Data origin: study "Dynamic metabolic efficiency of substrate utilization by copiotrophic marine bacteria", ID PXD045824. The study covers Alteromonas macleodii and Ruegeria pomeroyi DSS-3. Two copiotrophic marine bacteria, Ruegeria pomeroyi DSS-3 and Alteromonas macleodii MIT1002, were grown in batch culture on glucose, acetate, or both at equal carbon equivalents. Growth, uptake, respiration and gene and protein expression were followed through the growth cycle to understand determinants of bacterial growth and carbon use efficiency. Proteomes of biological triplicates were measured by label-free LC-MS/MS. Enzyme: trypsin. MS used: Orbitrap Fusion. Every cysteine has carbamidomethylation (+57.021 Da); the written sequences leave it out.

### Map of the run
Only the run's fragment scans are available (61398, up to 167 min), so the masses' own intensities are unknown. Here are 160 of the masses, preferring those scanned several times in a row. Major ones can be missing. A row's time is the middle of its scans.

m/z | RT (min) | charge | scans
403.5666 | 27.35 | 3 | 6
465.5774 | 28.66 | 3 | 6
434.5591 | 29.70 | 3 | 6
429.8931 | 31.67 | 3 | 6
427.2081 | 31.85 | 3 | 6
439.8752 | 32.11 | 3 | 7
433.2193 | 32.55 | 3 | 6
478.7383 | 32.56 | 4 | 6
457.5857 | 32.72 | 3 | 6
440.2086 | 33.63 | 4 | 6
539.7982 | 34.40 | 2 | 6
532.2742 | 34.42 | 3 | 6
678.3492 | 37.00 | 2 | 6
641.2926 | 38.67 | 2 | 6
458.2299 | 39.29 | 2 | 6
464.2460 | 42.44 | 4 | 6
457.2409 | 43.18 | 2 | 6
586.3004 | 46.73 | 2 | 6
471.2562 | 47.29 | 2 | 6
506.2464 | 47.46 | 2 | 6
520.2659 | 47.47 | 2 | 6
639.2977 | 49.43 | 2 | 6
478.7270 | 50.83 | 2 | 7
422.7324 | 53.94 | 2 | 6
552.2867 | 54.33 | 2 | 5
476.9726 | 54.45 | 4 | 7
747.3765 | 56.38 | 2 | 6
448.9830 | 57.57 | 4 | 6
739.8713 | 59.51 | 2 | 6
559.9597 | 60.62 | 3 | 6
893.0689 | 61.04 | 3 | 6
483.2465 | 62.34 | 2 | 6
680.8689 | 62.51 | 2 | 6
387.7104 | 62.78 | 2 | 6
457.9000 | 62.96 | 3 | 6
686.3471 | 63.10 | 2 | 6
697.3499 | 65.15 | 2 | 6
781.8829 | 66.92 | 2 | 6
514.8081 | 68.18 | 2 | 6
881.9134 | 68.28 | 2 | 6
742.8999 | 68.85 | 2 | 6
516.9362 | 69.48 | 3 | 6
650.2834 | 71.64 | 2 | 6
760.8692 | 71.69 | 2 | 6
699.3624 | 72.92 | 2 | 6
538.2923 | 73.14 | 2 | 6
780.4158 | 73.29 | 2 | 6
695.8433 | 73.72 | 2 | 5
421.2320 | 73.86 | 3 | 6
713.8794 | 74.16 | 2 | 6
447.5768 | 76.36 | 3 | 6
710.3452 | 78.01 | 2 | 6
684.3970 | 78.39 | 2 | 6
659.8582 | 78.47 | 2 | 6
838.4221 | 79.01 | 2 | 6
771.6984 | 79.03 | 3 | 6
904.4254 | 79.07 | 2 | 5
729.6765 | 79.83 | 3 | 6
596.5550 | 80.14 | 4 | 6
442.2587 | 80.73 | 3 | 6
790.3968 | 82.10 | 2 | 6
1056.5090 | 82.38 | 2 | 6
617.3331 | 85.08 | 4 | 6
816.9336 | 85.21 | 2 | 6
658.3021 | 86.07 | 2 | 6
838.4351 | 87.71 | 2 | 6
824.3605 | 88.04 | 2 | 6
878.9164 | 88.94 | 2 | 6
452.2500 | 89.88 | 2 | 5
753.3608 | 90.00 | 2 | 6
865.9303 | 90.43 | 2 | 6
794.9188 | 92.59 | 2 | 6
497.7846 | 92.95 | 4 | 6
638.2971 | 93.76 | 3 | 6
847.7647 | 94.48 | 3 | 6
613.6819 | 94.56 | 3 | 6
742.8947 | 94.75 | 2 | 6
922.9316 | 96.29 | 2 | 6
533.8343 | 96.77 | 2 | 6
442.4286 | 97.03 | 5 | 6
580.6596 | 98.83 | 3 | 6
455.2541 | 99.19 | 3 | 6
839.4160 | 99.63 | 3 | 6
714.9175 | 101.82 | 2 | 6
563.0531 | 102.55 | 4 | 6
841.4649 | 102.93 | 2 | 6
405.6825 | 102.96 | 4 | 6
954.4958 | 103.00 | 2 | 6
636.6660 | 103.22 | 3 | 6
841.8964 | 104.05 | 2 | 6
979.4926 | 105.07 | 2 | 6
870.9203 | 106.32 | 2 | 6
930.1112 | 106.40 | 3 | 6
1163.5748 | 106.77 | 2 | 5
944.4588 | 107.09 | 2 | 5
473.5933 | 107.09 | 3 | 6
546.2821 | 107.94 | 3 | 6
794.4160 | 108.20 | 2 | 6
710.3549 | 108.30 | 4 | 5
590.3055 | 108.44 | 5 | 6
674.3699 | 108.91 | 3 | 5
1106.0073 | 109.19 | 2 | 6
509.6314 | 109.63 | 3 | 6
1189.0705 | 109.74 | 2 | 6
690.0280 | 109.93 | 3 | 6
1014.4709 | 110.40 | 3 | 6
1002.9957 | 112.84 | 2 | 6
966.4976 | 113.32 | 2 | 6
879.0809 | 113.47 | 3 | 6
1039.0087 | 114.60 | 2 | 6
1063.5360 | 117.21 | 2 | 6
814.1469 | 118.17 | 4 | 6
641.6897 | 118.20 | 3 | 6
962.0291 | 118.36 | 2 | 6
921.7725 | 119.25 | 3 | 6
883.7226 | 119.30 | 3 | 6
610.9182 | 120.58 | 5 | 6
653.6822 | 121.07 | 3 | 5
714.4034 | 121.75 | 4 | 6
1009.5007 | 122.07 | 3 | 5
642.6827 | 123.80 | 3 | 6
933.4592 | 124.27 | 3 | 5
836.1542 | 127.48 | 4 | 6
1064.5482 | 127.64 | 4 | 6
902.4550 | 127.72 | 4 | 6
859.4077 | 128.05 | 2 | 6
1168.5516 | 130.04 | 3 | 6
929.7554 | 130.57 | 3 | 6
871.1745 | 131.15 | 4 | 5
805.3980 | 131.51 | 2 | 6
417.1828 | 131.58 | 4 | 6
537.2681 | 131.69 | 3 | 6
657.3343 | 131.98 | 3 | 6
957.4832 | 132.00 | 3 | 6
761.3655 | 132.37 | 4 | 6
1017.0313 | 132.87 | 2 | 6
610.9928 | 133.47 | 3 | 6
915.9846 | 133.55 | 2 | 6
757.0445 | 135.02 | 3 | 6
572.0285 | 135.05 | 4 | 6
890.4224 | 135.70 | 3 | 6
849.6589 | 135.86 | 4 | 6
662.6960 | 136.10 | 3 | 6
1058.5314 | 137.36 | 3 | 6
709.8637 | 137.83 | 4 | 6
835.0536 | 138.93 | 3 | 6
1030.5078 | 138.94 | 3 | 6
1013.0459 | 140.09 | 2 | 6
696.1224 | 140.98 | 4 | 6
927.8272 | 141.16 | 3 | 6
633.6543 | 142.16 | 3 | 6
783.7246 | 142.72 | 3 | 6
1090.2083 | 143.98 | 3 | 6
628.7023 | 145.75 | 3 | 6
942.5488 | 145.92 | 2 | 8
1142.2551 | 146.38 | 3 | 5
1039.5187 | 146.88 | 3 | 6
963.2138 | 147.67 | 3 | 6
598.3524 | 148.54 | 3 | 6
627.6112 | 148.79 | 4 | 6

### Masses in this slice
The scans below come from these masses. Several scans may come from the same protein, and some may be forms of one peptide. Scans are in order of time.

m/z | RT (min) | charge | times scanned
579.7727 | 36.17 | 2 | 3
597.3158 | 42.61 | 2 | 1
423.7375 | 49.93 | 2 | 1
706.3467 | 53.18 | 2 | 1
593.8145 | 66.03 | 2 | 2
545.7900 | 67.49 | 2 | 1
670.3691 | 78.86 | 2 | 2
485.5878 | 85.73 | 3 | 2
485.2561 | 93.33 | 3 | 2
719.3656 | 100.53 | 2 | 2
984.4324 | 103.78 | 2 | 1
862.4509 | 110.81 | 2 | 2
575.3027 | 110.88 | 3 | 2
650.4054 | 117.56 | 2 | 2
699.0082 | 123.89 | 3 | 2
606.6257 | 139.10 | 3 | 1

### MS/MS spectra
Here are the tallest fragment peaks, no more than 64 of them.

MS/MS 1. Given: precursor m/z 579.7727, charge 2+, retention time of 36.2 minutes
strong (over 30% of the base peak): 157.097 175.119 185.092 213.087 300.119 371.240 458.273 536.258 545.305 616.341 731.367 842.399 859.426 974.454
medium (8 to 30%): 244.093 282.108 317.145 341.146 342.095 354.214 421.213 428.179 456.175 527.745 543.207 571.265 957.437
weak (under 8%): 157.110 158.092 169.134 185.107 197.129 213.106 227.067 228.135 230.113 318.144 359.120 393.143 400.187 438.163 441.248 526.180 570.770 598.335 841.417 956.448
Leading candidate: SPDQDASSPVR
Posterior probability: 99%
Also possible: none in contention
Protein: Monooxygenase family protein (SPO0682, Q5LVL8)
Annotation: 157.097 [a_2], 157.110 [y_1-H2O], 158.092 [y_1-NH3], 169.134 [internal PV-CO], 175.119 [y_1], 185.092 [b_2], 197.129 [internal PV], 213.087 [internal PD], 244.093 [internal DQ], 282.108 [b_3-H2O], 300.119 [b_3], 341.146 [internal PDQ], 354.214 [y_3-NH3], 359.120 [internal DQD], 371.240 [y_3], 421.213 [y_8-H2O^2], 428.179 [b_4], 441.248 [y_4-NH3], 456.175 [internal PDQD], 458.273 [y_4], 526.180 [b_5-NH3], 527.745 [y_10-NH3^2], 536.258 [y_10^2], 543.207 [b_5], 545.305 [y_5], 570.770 [parent-H2O^2], 571.265 [parent-NH3^2], 598.335 [y_6-H2O], 616.341 [y_6], 731.367 [y_7], 841.417 [y_8-H2O], 842.399 [y_8-NH3], 859.426 [y_8], 956.448 [y_9-H2O], 974.454 [y_9]

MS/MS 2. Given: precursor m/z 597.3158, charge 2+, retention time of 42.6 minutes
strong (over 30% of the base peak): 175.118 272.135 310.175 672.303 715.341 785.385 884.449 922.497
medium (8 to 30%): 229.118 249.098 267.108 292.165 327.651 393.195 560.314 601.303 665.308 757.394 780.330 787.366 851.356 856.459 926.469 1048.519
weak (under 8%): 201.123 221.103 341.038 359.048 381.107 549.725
Leading candidate: RDGQSQLVYK
Posterior probability: 90%
Also possible: none in contention
Protein: RNA-binding protein Hfq (hfq, Q5LRP4)
Annotation: 272.135 [b_2], 292.165 [y_2-H2O], 310.175 [y_2], 327.651 [b_6-H2O^2], 393.195 [b_7^2], 672.303 [b_6], 757.394 [a_7], 785.385 [b_7], 856.459 [a_8], 884.449 [b_8], 922.497 [y_8]

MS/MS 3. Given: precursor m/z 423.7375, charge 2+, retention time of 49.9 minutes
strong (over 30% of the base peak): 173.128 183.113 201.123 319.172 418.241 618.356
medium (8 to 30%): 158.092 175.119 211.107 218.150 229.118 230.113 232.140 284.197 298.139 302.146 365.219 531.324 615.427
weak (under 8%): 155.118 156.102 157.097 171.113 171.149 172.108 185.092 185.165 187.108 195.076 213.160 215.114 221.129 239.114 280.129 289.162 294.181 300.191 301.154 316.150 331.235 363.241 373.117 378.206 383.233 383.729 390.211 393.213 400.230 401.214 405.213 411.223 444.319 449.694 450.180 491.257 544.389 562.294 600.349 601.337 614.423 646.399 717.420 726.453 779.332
Leading candidate: EVSLVSGR
Posterior probability: 99%
Also possible: none in contention
Protein: D-alanine--D-alanine ligase (ddl, Q5LU57)
Annotation: 158.092 [y_1-NH3], 175.119 [y_1], 185.165 [internal LV-CO], 187.108 [internal VS], 201.123 [a_2], 211.107 [b_2-H2O], 213.160 [internal LV], 215.114 [y_2-NH3], 229.118 [b_2], 232.140 [y_2], 298.139 [b_3-H2O], 300.191 [internal VSL], 302.146 [y_3-NH3], 316.150 [b_3], 319.172 [y_3], 400.230 [y_4-H2O], 401.214 [y_4-NH3], 411.223 [b_4-H2O], 418.241 [y_4], 531.324 [y_5], 600.349 [y_6-H2O], 618.356 [y_6], 717.420 [y_7]

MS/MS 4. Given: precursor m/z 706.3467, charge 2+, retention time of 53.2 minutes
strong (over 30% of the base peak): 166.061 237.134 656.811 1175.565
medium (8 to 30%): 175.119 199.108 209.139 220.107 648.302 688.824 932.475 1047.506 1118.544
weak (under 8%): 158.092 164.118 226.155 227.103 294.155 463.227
Leading candidate: VHGADENILNSSR
Posterior probability: 99%
Also possible: none in contention
Protein: Monooxygenase family protein (SPO0682, Q5LVL8)
Annotation: 158.092 [y_1-NH3], 175.119 [y_1], 209.139 [a_2], 237.134 [b_2], 294.155 [b_3], 463.227 [y_4], 648.302 [y_12-NH3^2], 656.811 [y_12^2], 932.475 [y_8], 1047.506 [y_9], 1118.544 [y_10], 1175.565 [y_11]

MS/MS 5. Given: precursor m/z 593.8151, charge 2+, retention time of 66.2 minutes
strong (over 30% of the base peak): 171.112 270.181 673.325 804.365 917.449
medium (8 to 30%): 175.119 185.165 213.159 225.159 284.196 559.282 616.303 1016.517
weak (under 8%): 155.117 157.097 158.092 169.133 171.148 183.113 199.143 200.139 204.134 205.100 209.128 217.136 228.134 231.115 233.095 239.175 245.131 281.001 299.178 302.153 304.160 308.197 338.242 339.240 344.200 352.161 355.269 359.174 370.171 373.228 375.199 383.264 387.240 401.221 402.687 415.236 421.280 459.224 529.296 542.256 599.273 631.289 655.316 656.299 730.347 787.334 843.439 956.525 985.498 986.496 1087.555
Leading candidate: VAVLMGGPSAER
Posterior probability: 99%
Also possible: none in contention
Protein: D-alanine--D-alanine ligase (ddl, Q5LU57)
Annotation: 158.092 [y_1-NH3], 171.112 [b_2], 175.119 [y_1], 185.165 [internal VL-CO], 213.159 [internal VL], 217.136 [internal LM-CO], 245.131 [internal LM], 270.181 [b_3], 284.196 [internal AVL], 302.153 [internal LMG], 304.160 [y_2], 344.200 [internal VLM], 355.269 [a_4], 359.174 [internal LMGG], 375.199 [y_3], 383.264 [b_4], 401.221 [internal VLMG], 402.687 [y_8^2], 415.236 [internal AVLM], 459.224 [y_9^2], 542.256 [y_5-NH3], 559.282 [y_5], 599.273 [y_6-NH3], 616.303 [y_6], 655.316 [y_7-H2O], 656.299 [y_7-NH3], 673.325 [y_7], 787.334 [y_8-NH3], 804.365 [y_8], 917.449 [y_9], 1016.517 [y_10], 1087.555 [y_11]

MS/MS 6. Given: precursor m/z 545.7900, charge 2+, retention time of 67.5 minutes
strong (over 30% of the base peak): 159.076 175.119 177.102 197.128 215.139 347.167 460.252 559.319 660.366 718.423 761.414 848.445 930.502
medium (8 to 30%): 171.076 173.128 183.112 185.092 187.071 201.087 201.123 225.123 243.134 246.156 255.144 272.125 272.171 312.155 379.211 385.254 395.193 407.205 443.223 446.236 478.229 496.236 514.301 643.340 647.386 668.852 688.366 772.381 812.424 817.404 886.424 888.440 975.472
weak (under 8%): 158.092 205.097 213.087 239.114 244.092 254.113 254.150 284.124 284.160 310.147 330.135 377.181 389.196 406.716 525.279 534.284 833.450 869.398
Leading candidate: ELSTTVLGDR
Posterior probability: 99%
Also possible: none in contention
Protein: D-alanine--D-alanine ligase (ddl, Q5LU57)
Annotation: 158.092 [y_1-NH3], 175.119 [y_1], 215.139 [a_2], 225.123 [b_2-H2O], 243.134 [b_2], 312.155 [b_3-H2O], 347.167 [y_3], 443.223 [y_4-NH3], 460.252 [y_4], 559.319 [y_5], 643.340 [y_6-NH3], 660.366 [y_6], 761.414 [y_7], 848.445 [y_8]
Another precursor seems to contribute: LSAEEIAEAR [z=2] - 201.123 [b_2], 246.156 [y_2], 446.236 [y_4], 688.366 [y_6], 817.404 [y_7], 888.440 [y_8], 975.472 [y_9]

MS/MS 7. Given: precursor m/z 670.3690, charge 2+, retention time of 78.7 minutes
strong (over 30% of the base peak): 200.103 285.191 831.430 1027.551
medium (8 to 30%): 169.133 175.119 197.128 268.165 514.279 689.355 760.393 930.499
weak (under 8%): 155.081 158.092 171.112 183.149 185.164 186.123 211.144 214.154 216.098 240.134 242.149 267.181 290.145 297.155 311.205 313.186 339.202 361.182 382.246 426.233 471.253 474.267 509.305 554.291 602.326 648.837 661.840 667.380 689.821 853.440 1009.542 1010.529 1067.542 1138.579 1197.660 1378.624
Leading candidate: AAGLPVAASQLADR
Posterior probability: 99%
Also possible: none in contention
Protein: D-alanine--D-alanine ligase (ddl, Q5LU57)
Annotation: 158.092 [y_1-NH3], 169.133 [internal PV-CO], 171.112 [internal GL], 175.119 [y_1], 183.149 [internal LP-CO], 197.128 [internal PV], 200.103 [b_3], 211.144 [internal LP], 214.154 [internal QL-CO], 216.098 [internal SQ], 242.149 [internal QL], 268.165 [internal GLP], 285.191 [a_4], 290.145 [y_2], 313.186 [b_4], 339.202 [internal AGLP], 361.182 [y_3], 426.233 [internal PVAAS], 474.267 [y_4], 509.305 [b_6], 514.279 [y_10^2], 554.291 [internal PVAASQ], 602.326 [y_5], 689.355 [y_6], 760.393 [y_7], 831.430 [y_8], 930.499 [y_9], 1009.542 [y_10-H2O], 1010.529 [y_10-NH3], 1027.551 [y_10], 1197.660 [y_12]

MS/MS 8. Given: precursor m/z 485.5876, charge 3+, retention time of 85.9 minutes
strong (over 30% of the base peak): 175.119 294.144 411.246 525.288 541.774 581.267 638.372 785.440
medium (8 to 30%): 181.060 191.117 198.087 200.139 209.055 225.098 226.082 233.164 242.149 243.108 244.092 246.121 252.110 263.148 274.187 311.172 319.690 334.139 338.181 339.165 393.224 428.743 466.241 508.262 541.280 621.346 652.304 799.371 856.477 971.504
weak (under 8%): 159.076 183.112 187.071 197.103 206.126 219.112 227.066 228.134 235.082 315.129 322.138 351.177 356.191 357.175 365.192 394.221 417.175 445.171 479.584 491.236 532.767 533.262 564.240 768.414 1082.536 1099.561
Leading candidate: QNLQDAFLNHVR
Posterior probability: 99%
Also possible: none in contention
Protein: RNA-binding protein Hfq (hfq, Q5LRP4)
Annotation: 159.076 [internal DA-CO], 175.119 [y_1], 187.071 [internal DA], 191.117 [internal AF-CO], 200.139 [internal NL-CO], 206.126 [y_3^2], 219.112 [internal AF], 225.098 [b_2-H2O], 226.082 [b_2-NH3], 228.134 [internal NL], 242.149 [internal LQ], 243.108 [b_2], 244.092 [internal QD], 252.110 [internal NH], 263.148 [y_4^2], 274.187 [y_2], 311.172 [y_5-NH3^2], 315.129 [internal QDA], 319.690 [y_5^2], 334.139 [internal DAF], 338.181 [b_3-H2O], 339.165 [b_3-NH3], 351.177 [internal NHV], 356.191 [b_3], 357.175 [internal LQD], 365.192 [internal LNH], 393.224 [y_6^2], 394.221 [y_3-NH3], 411.246 [y_3], 428.743 [y_7^2], 466.241 [b_4-H2O], 479.584 [parent-H2O^3], 508.262 [y_4-NH3], 525.288 [y_4], 541.280 [y_9-H2O^2], 541.774 [y_9-NH3^2], 581.267 [b_5-H2O], 621.346 [y_5-NH3], 638.372 [y_5], 652.304 [b_6-H2O], 768.414 [y_6-NH3], 785.440 [y_6], 799.371 [b_7-H2O], 856.477 [y_7], 971.504 [y_8], 1082.536 [y_9-NH3], 1099.561 [y_9]

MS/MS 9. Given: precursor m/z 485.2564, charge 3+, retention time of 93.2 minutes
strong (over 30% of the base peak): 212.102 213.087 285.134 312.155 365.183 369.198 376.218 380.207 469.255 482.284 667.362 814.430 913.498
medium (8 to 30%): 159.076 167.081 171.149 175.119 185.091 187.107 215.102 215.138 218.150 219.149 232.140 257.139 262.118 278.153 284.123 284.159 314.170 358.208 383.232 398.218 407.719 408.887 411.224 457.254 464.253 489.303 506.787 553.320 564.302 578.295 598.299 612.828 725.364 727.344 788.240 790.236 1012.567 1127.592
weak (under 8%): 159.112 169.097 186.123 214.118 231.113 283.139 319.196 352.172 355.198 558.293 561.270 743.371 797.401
Leading candidate: ASAPDVVFNALHGR
Posterior probability: 99%
Also possible: none in contention
Protein: D-alanine--D-alanine ligase (ddl, Q5LU57)
Annotation: 159.076 [b_2], 175.119 [y_1], 212.102 [b_3-H2O], 232.140 [y_2], 284.123 [internal APD], 312.155 [internal PDV], 314.170 [internal DVV], 352.172 [y_3-NH3], 369.198 [y_3], 407.719 [y_7^2], 408.887 [y_11^3], 411.224 [internal PDVV], 457.254 [y_8^2], 482.284 [y_4], 506.787 [y_9^2], 553.320 [y_5], 558.293 [internal PDVVF], 564.302 [y_10^2], 612.828 [y_11^2], 667.362 [y_6], 797.401 [y_7-NH3], 814.430 [y_7], 913.498 [y_8], 1012.567 [y_9], 1127.592 [y_10]
Another precursor seems to contribute: HFLAEEFNVSMK [z=3] - 278.153 [y_2], 285.134 [b_2], 365.183 [y_3], 398.218 [b_3], 464.253 [y_4], 469.255 [b_4], 578.295 [y_5], 598.299 [b_5], 725.364 [y_6], 727.344 [b_6]

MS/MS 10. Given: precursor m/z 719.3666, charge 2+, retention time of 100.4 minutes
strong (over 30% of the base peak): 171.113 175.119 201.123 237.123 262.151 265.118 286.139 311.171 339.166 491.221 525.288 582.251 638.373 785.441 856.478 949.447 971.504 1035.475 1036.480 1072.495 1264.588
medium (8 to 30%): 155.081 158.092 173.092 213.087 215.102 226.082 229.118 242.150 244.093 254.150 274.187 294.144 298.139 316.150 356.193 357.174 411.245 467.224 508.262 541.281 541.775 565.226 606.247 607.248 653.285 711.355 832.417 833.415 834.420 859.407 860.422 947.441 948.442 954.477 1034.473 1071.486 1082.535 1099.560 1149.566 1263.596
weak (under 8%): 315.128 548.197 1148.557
Against scan 8, the neutral mass is about 17.02 Da lighter. Recurring here: that scan's y_2, y_3, y_4, y_5, y_6, y_7, y_8 and y_9. Shifted by that mass: scan 8's b_2 to 226.082, b_3 to 339.166.
Leading candidate: [Gln->pyro-Glu]-QNLQDAFLNHVR
Posterior probability: 99%
Also possible: none in contention
Protein: RNA-binding protein Hfq (hfq, Q5LRP4)
Annotation: 158.092 [y_1-NH3], 175.119 [y_1], 226.082 [b_2], 274.187 [y_2], 311.171 [a_3], 315.128 [internal QDA], 339.166 [b_3], 356.193 [internal NLQ], 357.174 [internal LQD], 411.245 [y_3], 467.224 [b_4], 508.262 [y_4-NH3], 525.288 [y_4], 541.281 [y_9-H2O^2], 541.775 [y_9-NH3^2], 565.226 [b_5-NH3], 582.251 [b_5], 638.373 [y_5], 653.285 [b_6], 785.441 [y_6], 856.478 [y_7], 954.477 [y_8-NH3], 971.504 [y_8], 1082.535 [y_9-NH3], 1099.560 [y_9]

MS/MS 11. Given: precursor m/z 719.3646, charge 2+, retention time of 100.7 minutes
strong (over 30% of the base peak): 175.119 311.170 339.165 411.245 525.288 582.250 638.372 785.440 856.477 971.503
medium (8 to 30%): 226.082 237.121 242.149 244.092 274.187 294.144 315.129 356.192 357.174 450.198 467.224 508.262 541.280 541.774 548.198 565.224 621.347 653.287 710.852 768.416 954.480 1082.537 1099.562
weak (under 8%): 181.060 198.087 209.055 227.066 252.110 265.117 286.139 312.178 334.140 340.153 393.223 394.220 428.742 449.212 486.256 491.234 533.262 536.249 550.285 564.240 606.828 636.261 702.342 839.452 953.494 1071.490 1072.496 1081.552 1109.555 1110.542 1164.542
Same precursor as scan 10 and at about the same time. Shared peaks include that scan's y_2, y_3, y_4, y_5, y_6, y_7, y_8 and y_9.
Leading candidate: [Gln->pyro-Glu]-QNLQDAFLNHVR
Posterior probability: 99%
Also possible: none in contention
Protein: RNA-binding protein Hfq (hfq, Q5LRP4)
Annotation: 175.119 [y_1], 198.087 [a_2], 209.055 [b_2-NH3], 226.082 [b_2], 242.149 [internal LQ], 244.092 [internal QD], 252.110 [internal NH], 274.187 [y_2], 311.170 [a_3], 315.129 [internal QDA], 334.140 [internal DAF], 339.165 [b_3], 356.192 [internal NLQ], 357.174 [internal LQD], 393.223 [y_6^2], 394.220 [y_3-NH3], 411.245 [y_3], 428.742 [y_7^2], 449.212 [b_4-H2O], 450.198 [b_4-NH3], 467.224 [b_4], 486.256 [y_8^2], 508.262 [y_4-NH3], 525.288 [y_4], 541.280 [y_9-H2O^2], 541.774 [y_9-NH3^2], 550.285 [y_9^2], 564.240 [b_5-H2O], 565.224 [b_5-NH3], 582.250 [b_5], 606.828 [y_10^2], 621.347 [y_5-NH3], 636.261 [b_6-NH3], 638.372 [y_5], 653.287 [b_6], 710.852 [parent-NH3^2], 768.416 [y_6-NH3], 785.440 [y_6], 839.452 [y_7-NH3], 856.477 [y_7], 953.494 [y_8-H2O], 954.480 [y_8-NH3], 971.503 [y_8], 1081.552 [y_9-H2O], 1082.537 [y_9-NH3], 1099.562 [y_9], 1164.542 [b_10]

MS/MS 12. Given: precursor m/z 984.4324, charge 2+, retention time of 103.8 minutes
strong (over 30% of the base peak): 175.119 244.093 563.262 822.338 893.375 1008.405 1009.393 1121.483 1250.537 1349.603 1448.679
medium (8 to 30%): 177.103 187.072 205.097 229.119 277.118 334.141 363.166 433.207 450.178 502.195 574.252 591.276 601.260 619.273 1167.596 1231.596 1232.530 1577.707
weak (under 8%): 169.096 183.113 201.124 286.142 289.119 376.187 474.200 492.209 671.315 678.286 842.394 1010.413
Leading candidate: GEGFEVVELDAGSDLCDR
Posterior probability: 99%
Also possible: none in contention
Protein: D-alanine--D-alanine ligase (ddl, Q5LU57)
Annotation: 175.119 [y_1], 177.103 [internal GF-CO], 187.072 [b_2], 201.124 [internal EV-CO], 205.097 [internal GF], 229.119 [internal EV], 244.093 [b_3], 277.118 [internal FE], 334.141 [internal EGF], 376.187 [internal FEV], 433.207 [internal GFEV], 450.178 [y_3], 502.195 [b_5-H2O], 563.262 [y_4], 591.276 [a_6], 601.260 [b_6-H2O], 619.273 [b_6], 678.286 [y_5], 822.338 [y_7], 893.375 [y_8], 1008.405 [y_9], 1121.483 [y_10], 1232.530 [y_11-H2O], 1250.537 [y_11], 1349.603 [y_12], 1448.679 [y_13], 1577.707 [y_14]

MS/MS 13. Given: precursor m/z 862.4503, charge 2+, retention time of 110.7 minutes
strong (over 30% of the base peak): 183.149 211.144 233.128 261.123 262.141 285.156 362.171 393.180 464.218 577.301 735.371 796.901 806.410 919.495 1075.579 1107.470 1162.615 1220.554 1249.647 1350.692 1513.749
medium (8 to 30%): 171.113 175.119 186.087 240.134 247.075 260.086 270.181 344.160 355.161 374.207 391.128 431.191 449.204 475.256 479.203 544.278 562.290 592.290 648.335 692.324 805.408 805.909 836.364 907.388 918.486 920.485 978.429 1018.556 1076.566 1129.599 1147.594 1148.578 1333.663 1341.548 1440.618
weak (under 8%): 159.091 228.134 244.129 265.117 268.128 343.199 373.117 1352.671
Leading candidate: IPYTSSGVLASALAMDK
Posterior probability: 99%
Also possible: none in contention
Protein: D-alanine--D-alanine ligase (ddl, Q5LU57)
Annotation: 183.149 [a_2], 211.144 [b_2], 233.128 [internal PY-CO], 244.129 [y_2-H2O], 247.075 [internal MD], 261.123 [internal PY], 262.141 [y_2], 265.117 [internal YT], 270.181 [internal GVL], 343.199 [internal LASA], 344.160 [internal PYT-H2O], 362.171 [internal PYT], 374.207 [b_3], 393.180 [y_3], 449.204 [internal PYTS], 464.218 [y_4], 475.256 [b_4], 544.278 [b_5-H2O], 562.290 [b_5], 577.301 [y_5], 648.335 [y_6], 735.371 [y_7], 796.901 [y_16-H2O^2], 805.408 [b_8], 805.909 [y_16^2], 806.410 [y_8], 918.486 [b_9], 919.495 [y_9], 1018.556 [y_10], 1075.579 [y_11], 1076.566 [b_11], 1129.599 [b_12-H2O], 1147.594 [b_12], 1162.615 [y_12], 1249.647 [y_13], 1333.663 [y_14-NH3], 1350.692 [y_14], 1513.749 [y_15]

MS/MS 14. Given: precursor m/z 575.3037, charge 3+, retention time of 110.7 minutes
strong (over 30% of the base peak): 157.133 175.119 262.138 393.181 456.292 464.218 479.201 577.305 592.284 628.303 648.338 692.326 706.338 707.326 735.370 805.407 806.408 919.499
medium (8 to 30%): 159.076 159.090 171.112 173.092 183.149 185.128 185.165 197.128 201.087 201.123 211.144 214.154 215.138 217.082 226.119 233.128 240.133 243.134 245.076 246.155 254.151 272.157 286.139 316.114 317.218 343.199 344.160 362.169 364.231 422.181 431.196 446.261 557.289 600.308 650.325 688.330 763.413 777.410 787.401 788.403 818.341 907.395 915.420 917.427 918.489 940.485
Same neutral mass as scan 13, in a different charge state and at about the same time. The peaks in common include scan 13's y_2, y_3, y_4, y_5, y_6, y_7, y_8 and y_9.
Leading candidate: IPYTSSGVLASALAMDK
Posterior probability: 99%
Also possible: none in contention
Protein: D-alanine--D-alanine ligase (ddl, Q5LU57)
Annotation: 183.149 [a_2], 211.144 [b_2], 262.138 [y_2], 343.199 [internal LASA], 344.160 [internal PYT-H2O], 362.169 [internal PYT], 393.181 [y_3], 431.196 [internal LAMD], 464.218 [y_4], 577.305 [y_5], 648.338 [y_6], 688.330 [b_7-H2O], 706.338 [b_7], 735.370 [y_7], 777.410 [a_8], 787.401 [b_8-H2O], 788.403 [y_8-H2O], 805.407 [b_8], 806.408 [y_8], 918.489 [b_9], 919.499 [y_9]
Another precursor seems to contribute: MDGSLIEAAEDLGCSR [z=3] - 175.119 [y_1], 422.181 [y_3], 479.201 [y_4], 592.284 [y_5], 907.395 [y_8]

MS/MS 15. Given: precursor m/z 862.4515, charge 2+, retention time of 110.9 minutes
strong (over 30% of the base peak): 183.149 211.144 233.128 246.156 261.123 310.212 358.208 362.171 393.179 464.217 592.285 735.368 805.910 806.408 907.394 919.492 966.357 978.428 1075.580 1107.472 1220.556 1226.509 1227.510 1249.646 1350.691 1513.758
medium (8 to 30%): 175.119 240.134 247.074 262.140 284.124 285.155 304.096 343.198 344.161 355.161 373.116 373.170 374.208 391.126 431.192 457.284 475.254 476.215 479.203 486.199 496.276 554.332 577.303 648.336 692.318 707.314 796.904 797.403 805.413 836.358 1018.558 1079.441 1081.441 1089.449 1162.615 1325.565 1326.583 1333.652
Same neutral mass as scan 14, at another charge and at about the same time. The peaks in common include that scan's y_2, y_3, y_4, y_5, y_6, y_7, y_8 and y_9.
Leading candidate: IPYTSSGVLASALAMDK
Posterior probability: 99%
Also possible: none in contention
Protein: D-alanine--D-alanine ligase (ddl, Q5LU57)
Annotation: 183.149 [a_2], 211.144 [b_2], 233.128 [internal PY-CO], 247.074 [internal MD], 261.123 [internal PY], 262.140 [y_2], 343.198 [internal LASA], 344.161 [internal PYT-H2O], 362.171 [internal PYT], 374.208 [b_3], 393.179 [y_3], 464.217 [y_4], 475.254 [b_4], 577.303 [y_5], 648.336 [y_6], 735.368 [y_7], 796.904 [y_16-H2O^2], 797.403 [y_16-NH3^2], 805.413 [b_8], 805.910 [y_16^2], 806.408 [y_8], 919.492 [y_9], 1018.558 [y_10], 1075.580 [y_11], 1162.615 [y_12], 1249.646 [y_13], 1350.691 [y_14], 1513.758 [y_15]

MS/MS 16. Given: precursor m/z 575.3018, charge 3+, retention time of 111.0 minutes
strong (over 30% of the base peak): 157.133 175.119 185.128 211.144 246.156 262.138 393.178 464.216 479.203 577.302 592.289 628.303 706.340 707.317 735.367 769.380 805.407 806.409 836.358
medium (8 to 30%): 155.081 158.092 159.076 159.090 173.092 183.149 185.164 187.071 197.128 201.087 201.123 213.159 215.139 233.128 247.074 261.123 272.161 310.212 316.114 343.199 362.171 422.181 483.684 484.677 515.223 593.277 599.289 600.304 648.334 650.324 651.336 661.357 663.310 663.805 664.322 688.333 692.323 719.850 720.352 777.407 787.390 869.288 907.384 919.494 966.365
Same neutral mass as scan 13, at another charge and at about the same time. Shared peaks include scan 13's y_2, y_3, y_4, y_5, y_6, y_7, y_8 and y_9.
Leading candidate: IPYTSSGVLASALAMDK
Posterior probability: 99%
Also possible: none in contention
Protein: D-alanine--D-alanine ligase (ddl, Q5LU57)
Annotation: 183.149 [a_2], 211.144 [b_2], 262.138 [y_2], 272.161 [internal LAS], 343.199 [internal LASA], 362.171 [internal PYT], 393.178 [y_3], 464.216 [y_4], 577.302 [y_5], 648.334 [y_6], 688.333 [b_7-H2O], 706.340 [b_7], 735.367 [y_7], 777.407 [a_8], 787.390 [b_8-H2O], 805.407 [b_8], 806.409 [y_8], 919.494 [y_9]
Another precursor seems to contribute: MDGSLIEAAEDLGCSR [z=3] - 175.119 [y_1], 247.074 [b_2], 422.181 [y_3], 479.203 [y_4], 592.289 [y_5], 836.358 [y_7]

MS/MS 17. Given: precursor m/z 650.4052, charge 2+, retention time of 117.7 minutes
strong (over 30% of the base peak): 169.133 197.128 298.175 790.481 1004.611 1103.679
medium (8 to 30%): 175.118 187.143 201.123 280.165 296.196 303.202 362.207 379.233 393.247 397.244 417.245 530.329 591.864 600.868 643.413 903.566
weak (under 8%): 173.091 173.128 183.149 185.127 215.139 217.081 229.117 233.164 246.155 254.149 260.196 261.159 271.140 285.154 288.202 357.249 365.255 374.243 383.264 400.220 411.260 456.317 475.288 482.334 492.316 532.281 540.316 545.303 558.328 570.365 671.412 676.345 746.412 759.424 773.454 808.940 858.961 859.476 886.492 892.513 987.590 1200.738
Leading candidate: VPVTIFLINGVK
Posterior probability: 99%
Also possible: none in contention
Protein: RNA-binding protein Hfq (hfq, Q5LRP4)
Annotation: 169.133 [a_2], 173.128 [internal VT-CO], 187.143 [internal TI-CO], 197.128 [b_2], 201.123 [internal VT], 215.139 [internal TI], 233.164 [internal IF-CO], 261.159 [internal IF], 271.140 [internal NGV], 280.165 [internal PVT-H2O], 285.154 [internal ING], 296.196 [b_3], 298.175 [internal PVT], 303.202 [y_3], 362.207 [internal TIF], 374.243 [internal IFL], 379.233 [b_4-H2O], 397.244 [b_4], 400.220 [y_4-NH3], 411.260 [internal PVTI], 417.245 [y_4], 475.288 [internal TIFL], 492.316 [b_5-H2O], 530.329 [y_5], 558.328 [internal PVTIF], 591.864 [y_11-H2O^2], 600.868 [y_11^2], 643.413 [y_6], 671.412 [internal PVTIFL], 773.454 [y_7-NH3], 790.481 [y_7], 903.566 [y_8], 987.590 [y_9-NH3], 1004.611 [y_9], 1103.679 [y_10], 1200.738 [y_11]

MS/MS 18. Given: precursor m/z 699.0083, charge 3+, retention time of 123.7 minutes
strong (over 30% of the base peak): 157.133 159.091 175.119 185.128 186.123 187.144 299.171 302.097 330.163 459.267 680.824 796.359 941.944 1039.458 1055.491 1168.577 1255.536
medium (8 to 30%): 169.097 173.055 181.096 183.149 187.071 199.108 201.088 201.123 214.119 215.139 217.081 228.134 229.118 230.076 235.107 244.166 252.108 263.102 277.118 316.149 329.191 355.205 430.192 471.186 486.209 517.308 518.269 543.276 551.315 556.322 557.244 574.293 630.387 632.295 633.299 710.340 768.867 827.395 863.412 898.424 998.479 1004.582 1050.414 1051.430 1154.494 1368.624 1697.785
Leading candidate: ALNVTDIITDGWYDYHAK
Posterior probability: 99%
Also possible: none in contention
Protein: D-alanine--D-alanine ligase (ddl, Q5LU57)
Annotation: 157.133 [a_2], 159.091 [imm(W)], 185.128 [b_2], 201.123 [y_2-NH3], 299.171 [b_3], 316.149 [internal VTD], 330.163 [internal TDI], 355.205 [y_3], 430.192 [internal NVTD], 518.269 [y_4], 633.299 [y_5], 796.359 [y_6], 1039.458 [y_8], 1154.494 [y_9], 1255.536 [y_10], 1368.624 [y_11], 1697.785 [y_14]
Another precursor seems to contribute: DGEAASFGGHIGYNFDLGNR [z=3] - 173.055 [b_2], 175.119 [y_1], 302.097 [b_3], 459.267 [y_4], 574.293 [y_5], 1055.491 [y_9], 1168.577 [y_10]

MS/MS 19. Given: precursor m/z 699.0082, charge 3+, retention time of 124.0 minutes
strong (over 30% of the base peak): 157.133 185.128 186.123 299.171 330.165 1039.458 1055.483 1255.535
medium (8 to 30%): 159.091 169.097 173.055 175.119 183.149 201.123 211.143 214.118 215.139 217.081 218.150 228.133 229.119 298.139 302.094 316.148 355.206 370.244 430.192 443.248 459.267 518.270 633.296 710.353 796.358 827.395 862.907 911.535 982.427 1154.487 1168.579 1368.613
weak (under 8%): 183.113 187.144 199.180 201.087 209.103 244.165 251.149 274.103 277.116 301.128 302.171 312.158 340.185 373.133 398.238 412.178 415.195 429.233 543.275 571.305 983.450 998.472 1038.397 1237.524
Same precursor as scan 18 and at about the same time. Recurring here: that scan's y_3, y_4, y_5, y_6, y_8, y_9, y_10 and y_11.
Leading candidate: ALNVTDIITDGWYDYHAK
Posterior probability: 99%
Also possible: none in contention
Protein: D-alanine--D-alanine ligase (ddl, Q5LU57)
Annotation: 157.133 [a_2], 159.091 [imm(W)], 173.055 [internal DG], 185.128 [b_2], 186.123 [internal NV-CO], 187.144 [internal IT-CO], 201.123 [y_2-NH3], 209.103 [internal HA], 214.118 [internal NV], 215.139 [internal IT], 217.081 [internal TD], 218.150 [y_2], 228.133 [internal LN], 229.119 [internal DI], 274.103 [internal TDG], 298.139 [internal VTD-H2O], 299.171 [b_3], 301.128 [internal YH], 316.148 [internal VTD], 330.165 [internal TDI], 355.206 [y_3], 370.244 [a_4], 398.238 [b_4], 429.233 [internal VTDI], 430.192 [internal NVTD], 443.248 [internal TDII], 518.270 [y_4], 633.296 [y_5], 796.358 [y_6], 982.427 [y_7], 1039.458 [y_8], 1154.487 [y_9], 1237.524 [y_10-H2O], 1255.535 [y_10], 1368.613 [y_11]

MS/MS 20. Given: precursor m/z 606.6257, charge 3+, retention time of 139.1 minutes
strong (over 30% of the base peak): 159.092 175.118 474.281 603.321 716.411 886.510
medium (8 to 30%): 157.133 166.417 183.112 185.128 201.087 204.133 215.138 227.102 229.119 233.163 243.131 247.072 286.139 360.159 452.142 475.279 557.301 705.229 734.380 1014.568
Leading candidate: WGEDGCVQGLLEWLR
Posterior probability: 99%
Also possible: none in contention
Protein: D-alanine--D-alanine ligase (ddl, Q5LU57)
Annotation: 159.092 [imm(W)], 175.118 [y_1], 474.281 [y_3], 603.321 [y_4], 705.229 [b_6], 716.411 [y_5], 886.510 [y_7], 1014.568 [y_8]

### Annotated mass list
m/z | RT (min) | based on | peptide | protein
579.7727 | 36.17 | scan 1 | SPDQDASSPVR | Monooxygenase family protein (Q5LVL8)
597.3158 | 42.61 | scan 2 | RDGQSQLVYK | hfq
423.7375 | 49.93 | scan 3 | EVSLVSGR | ddl
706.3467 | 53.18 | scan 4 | VHGADENILNSSR | Monooxygenase family protein (Q5LVL8)
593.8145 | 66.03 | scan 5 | VAVLMGGPSAER | ddl
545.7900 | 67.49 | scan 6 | ELSTTVLGDR | ddl
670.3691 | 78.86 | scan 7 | AAGLPVAASQLADR | ddl
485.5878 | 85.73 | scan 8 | QNLQDAFLNHVR | hfq
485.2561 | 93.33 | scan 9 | ASAPDVVFNALHGR | ddl
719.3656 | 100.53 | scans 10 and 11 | [Gln->pyro-Glu]-QNLQDAFLNHVR | hfq
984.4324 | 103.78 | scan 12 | GEGFEVVELDAGSDLCDR | ddl
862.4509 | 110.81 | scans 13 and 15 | IPYTSSGVLASALAMDK | ddl
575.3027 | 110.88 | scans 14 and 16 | IPYTSSGVLASALAMDK | ddl
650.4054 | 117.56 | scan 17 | VPVTIFLINGVK | hfq
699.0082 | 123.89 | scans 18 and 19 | ALNVTDIITDGWYDYHAK | ddl
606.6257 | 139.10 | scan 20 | WGEDGCVQGLLEWLR | ddl

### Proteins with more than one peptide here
- Scans 1 and 4: 2 peptides of Monooxygenase family protein (SPO0682, Q5LVL8). These scans cover residues 15-25 and 360-372 of its 537 residues.
- Scans 2, 8, 10, 11 and 17: 3 peptides of RNA-binding protein Hfq (hfq, Q5LRP4). These scans cover residues 6-17, 21-32 and 49-58 of its 79 residues.
- Scans 3, 5, 6, 7, 9, 12, 13, 14, 15, 16, 18, 19 and 20: 9 peptides of D-alanine--D-alanine ligase (ddl, Q5LU57). These scans cover residues 11-30, 38-55, 58-103, 112-125 and 182-209 of its 306 residues.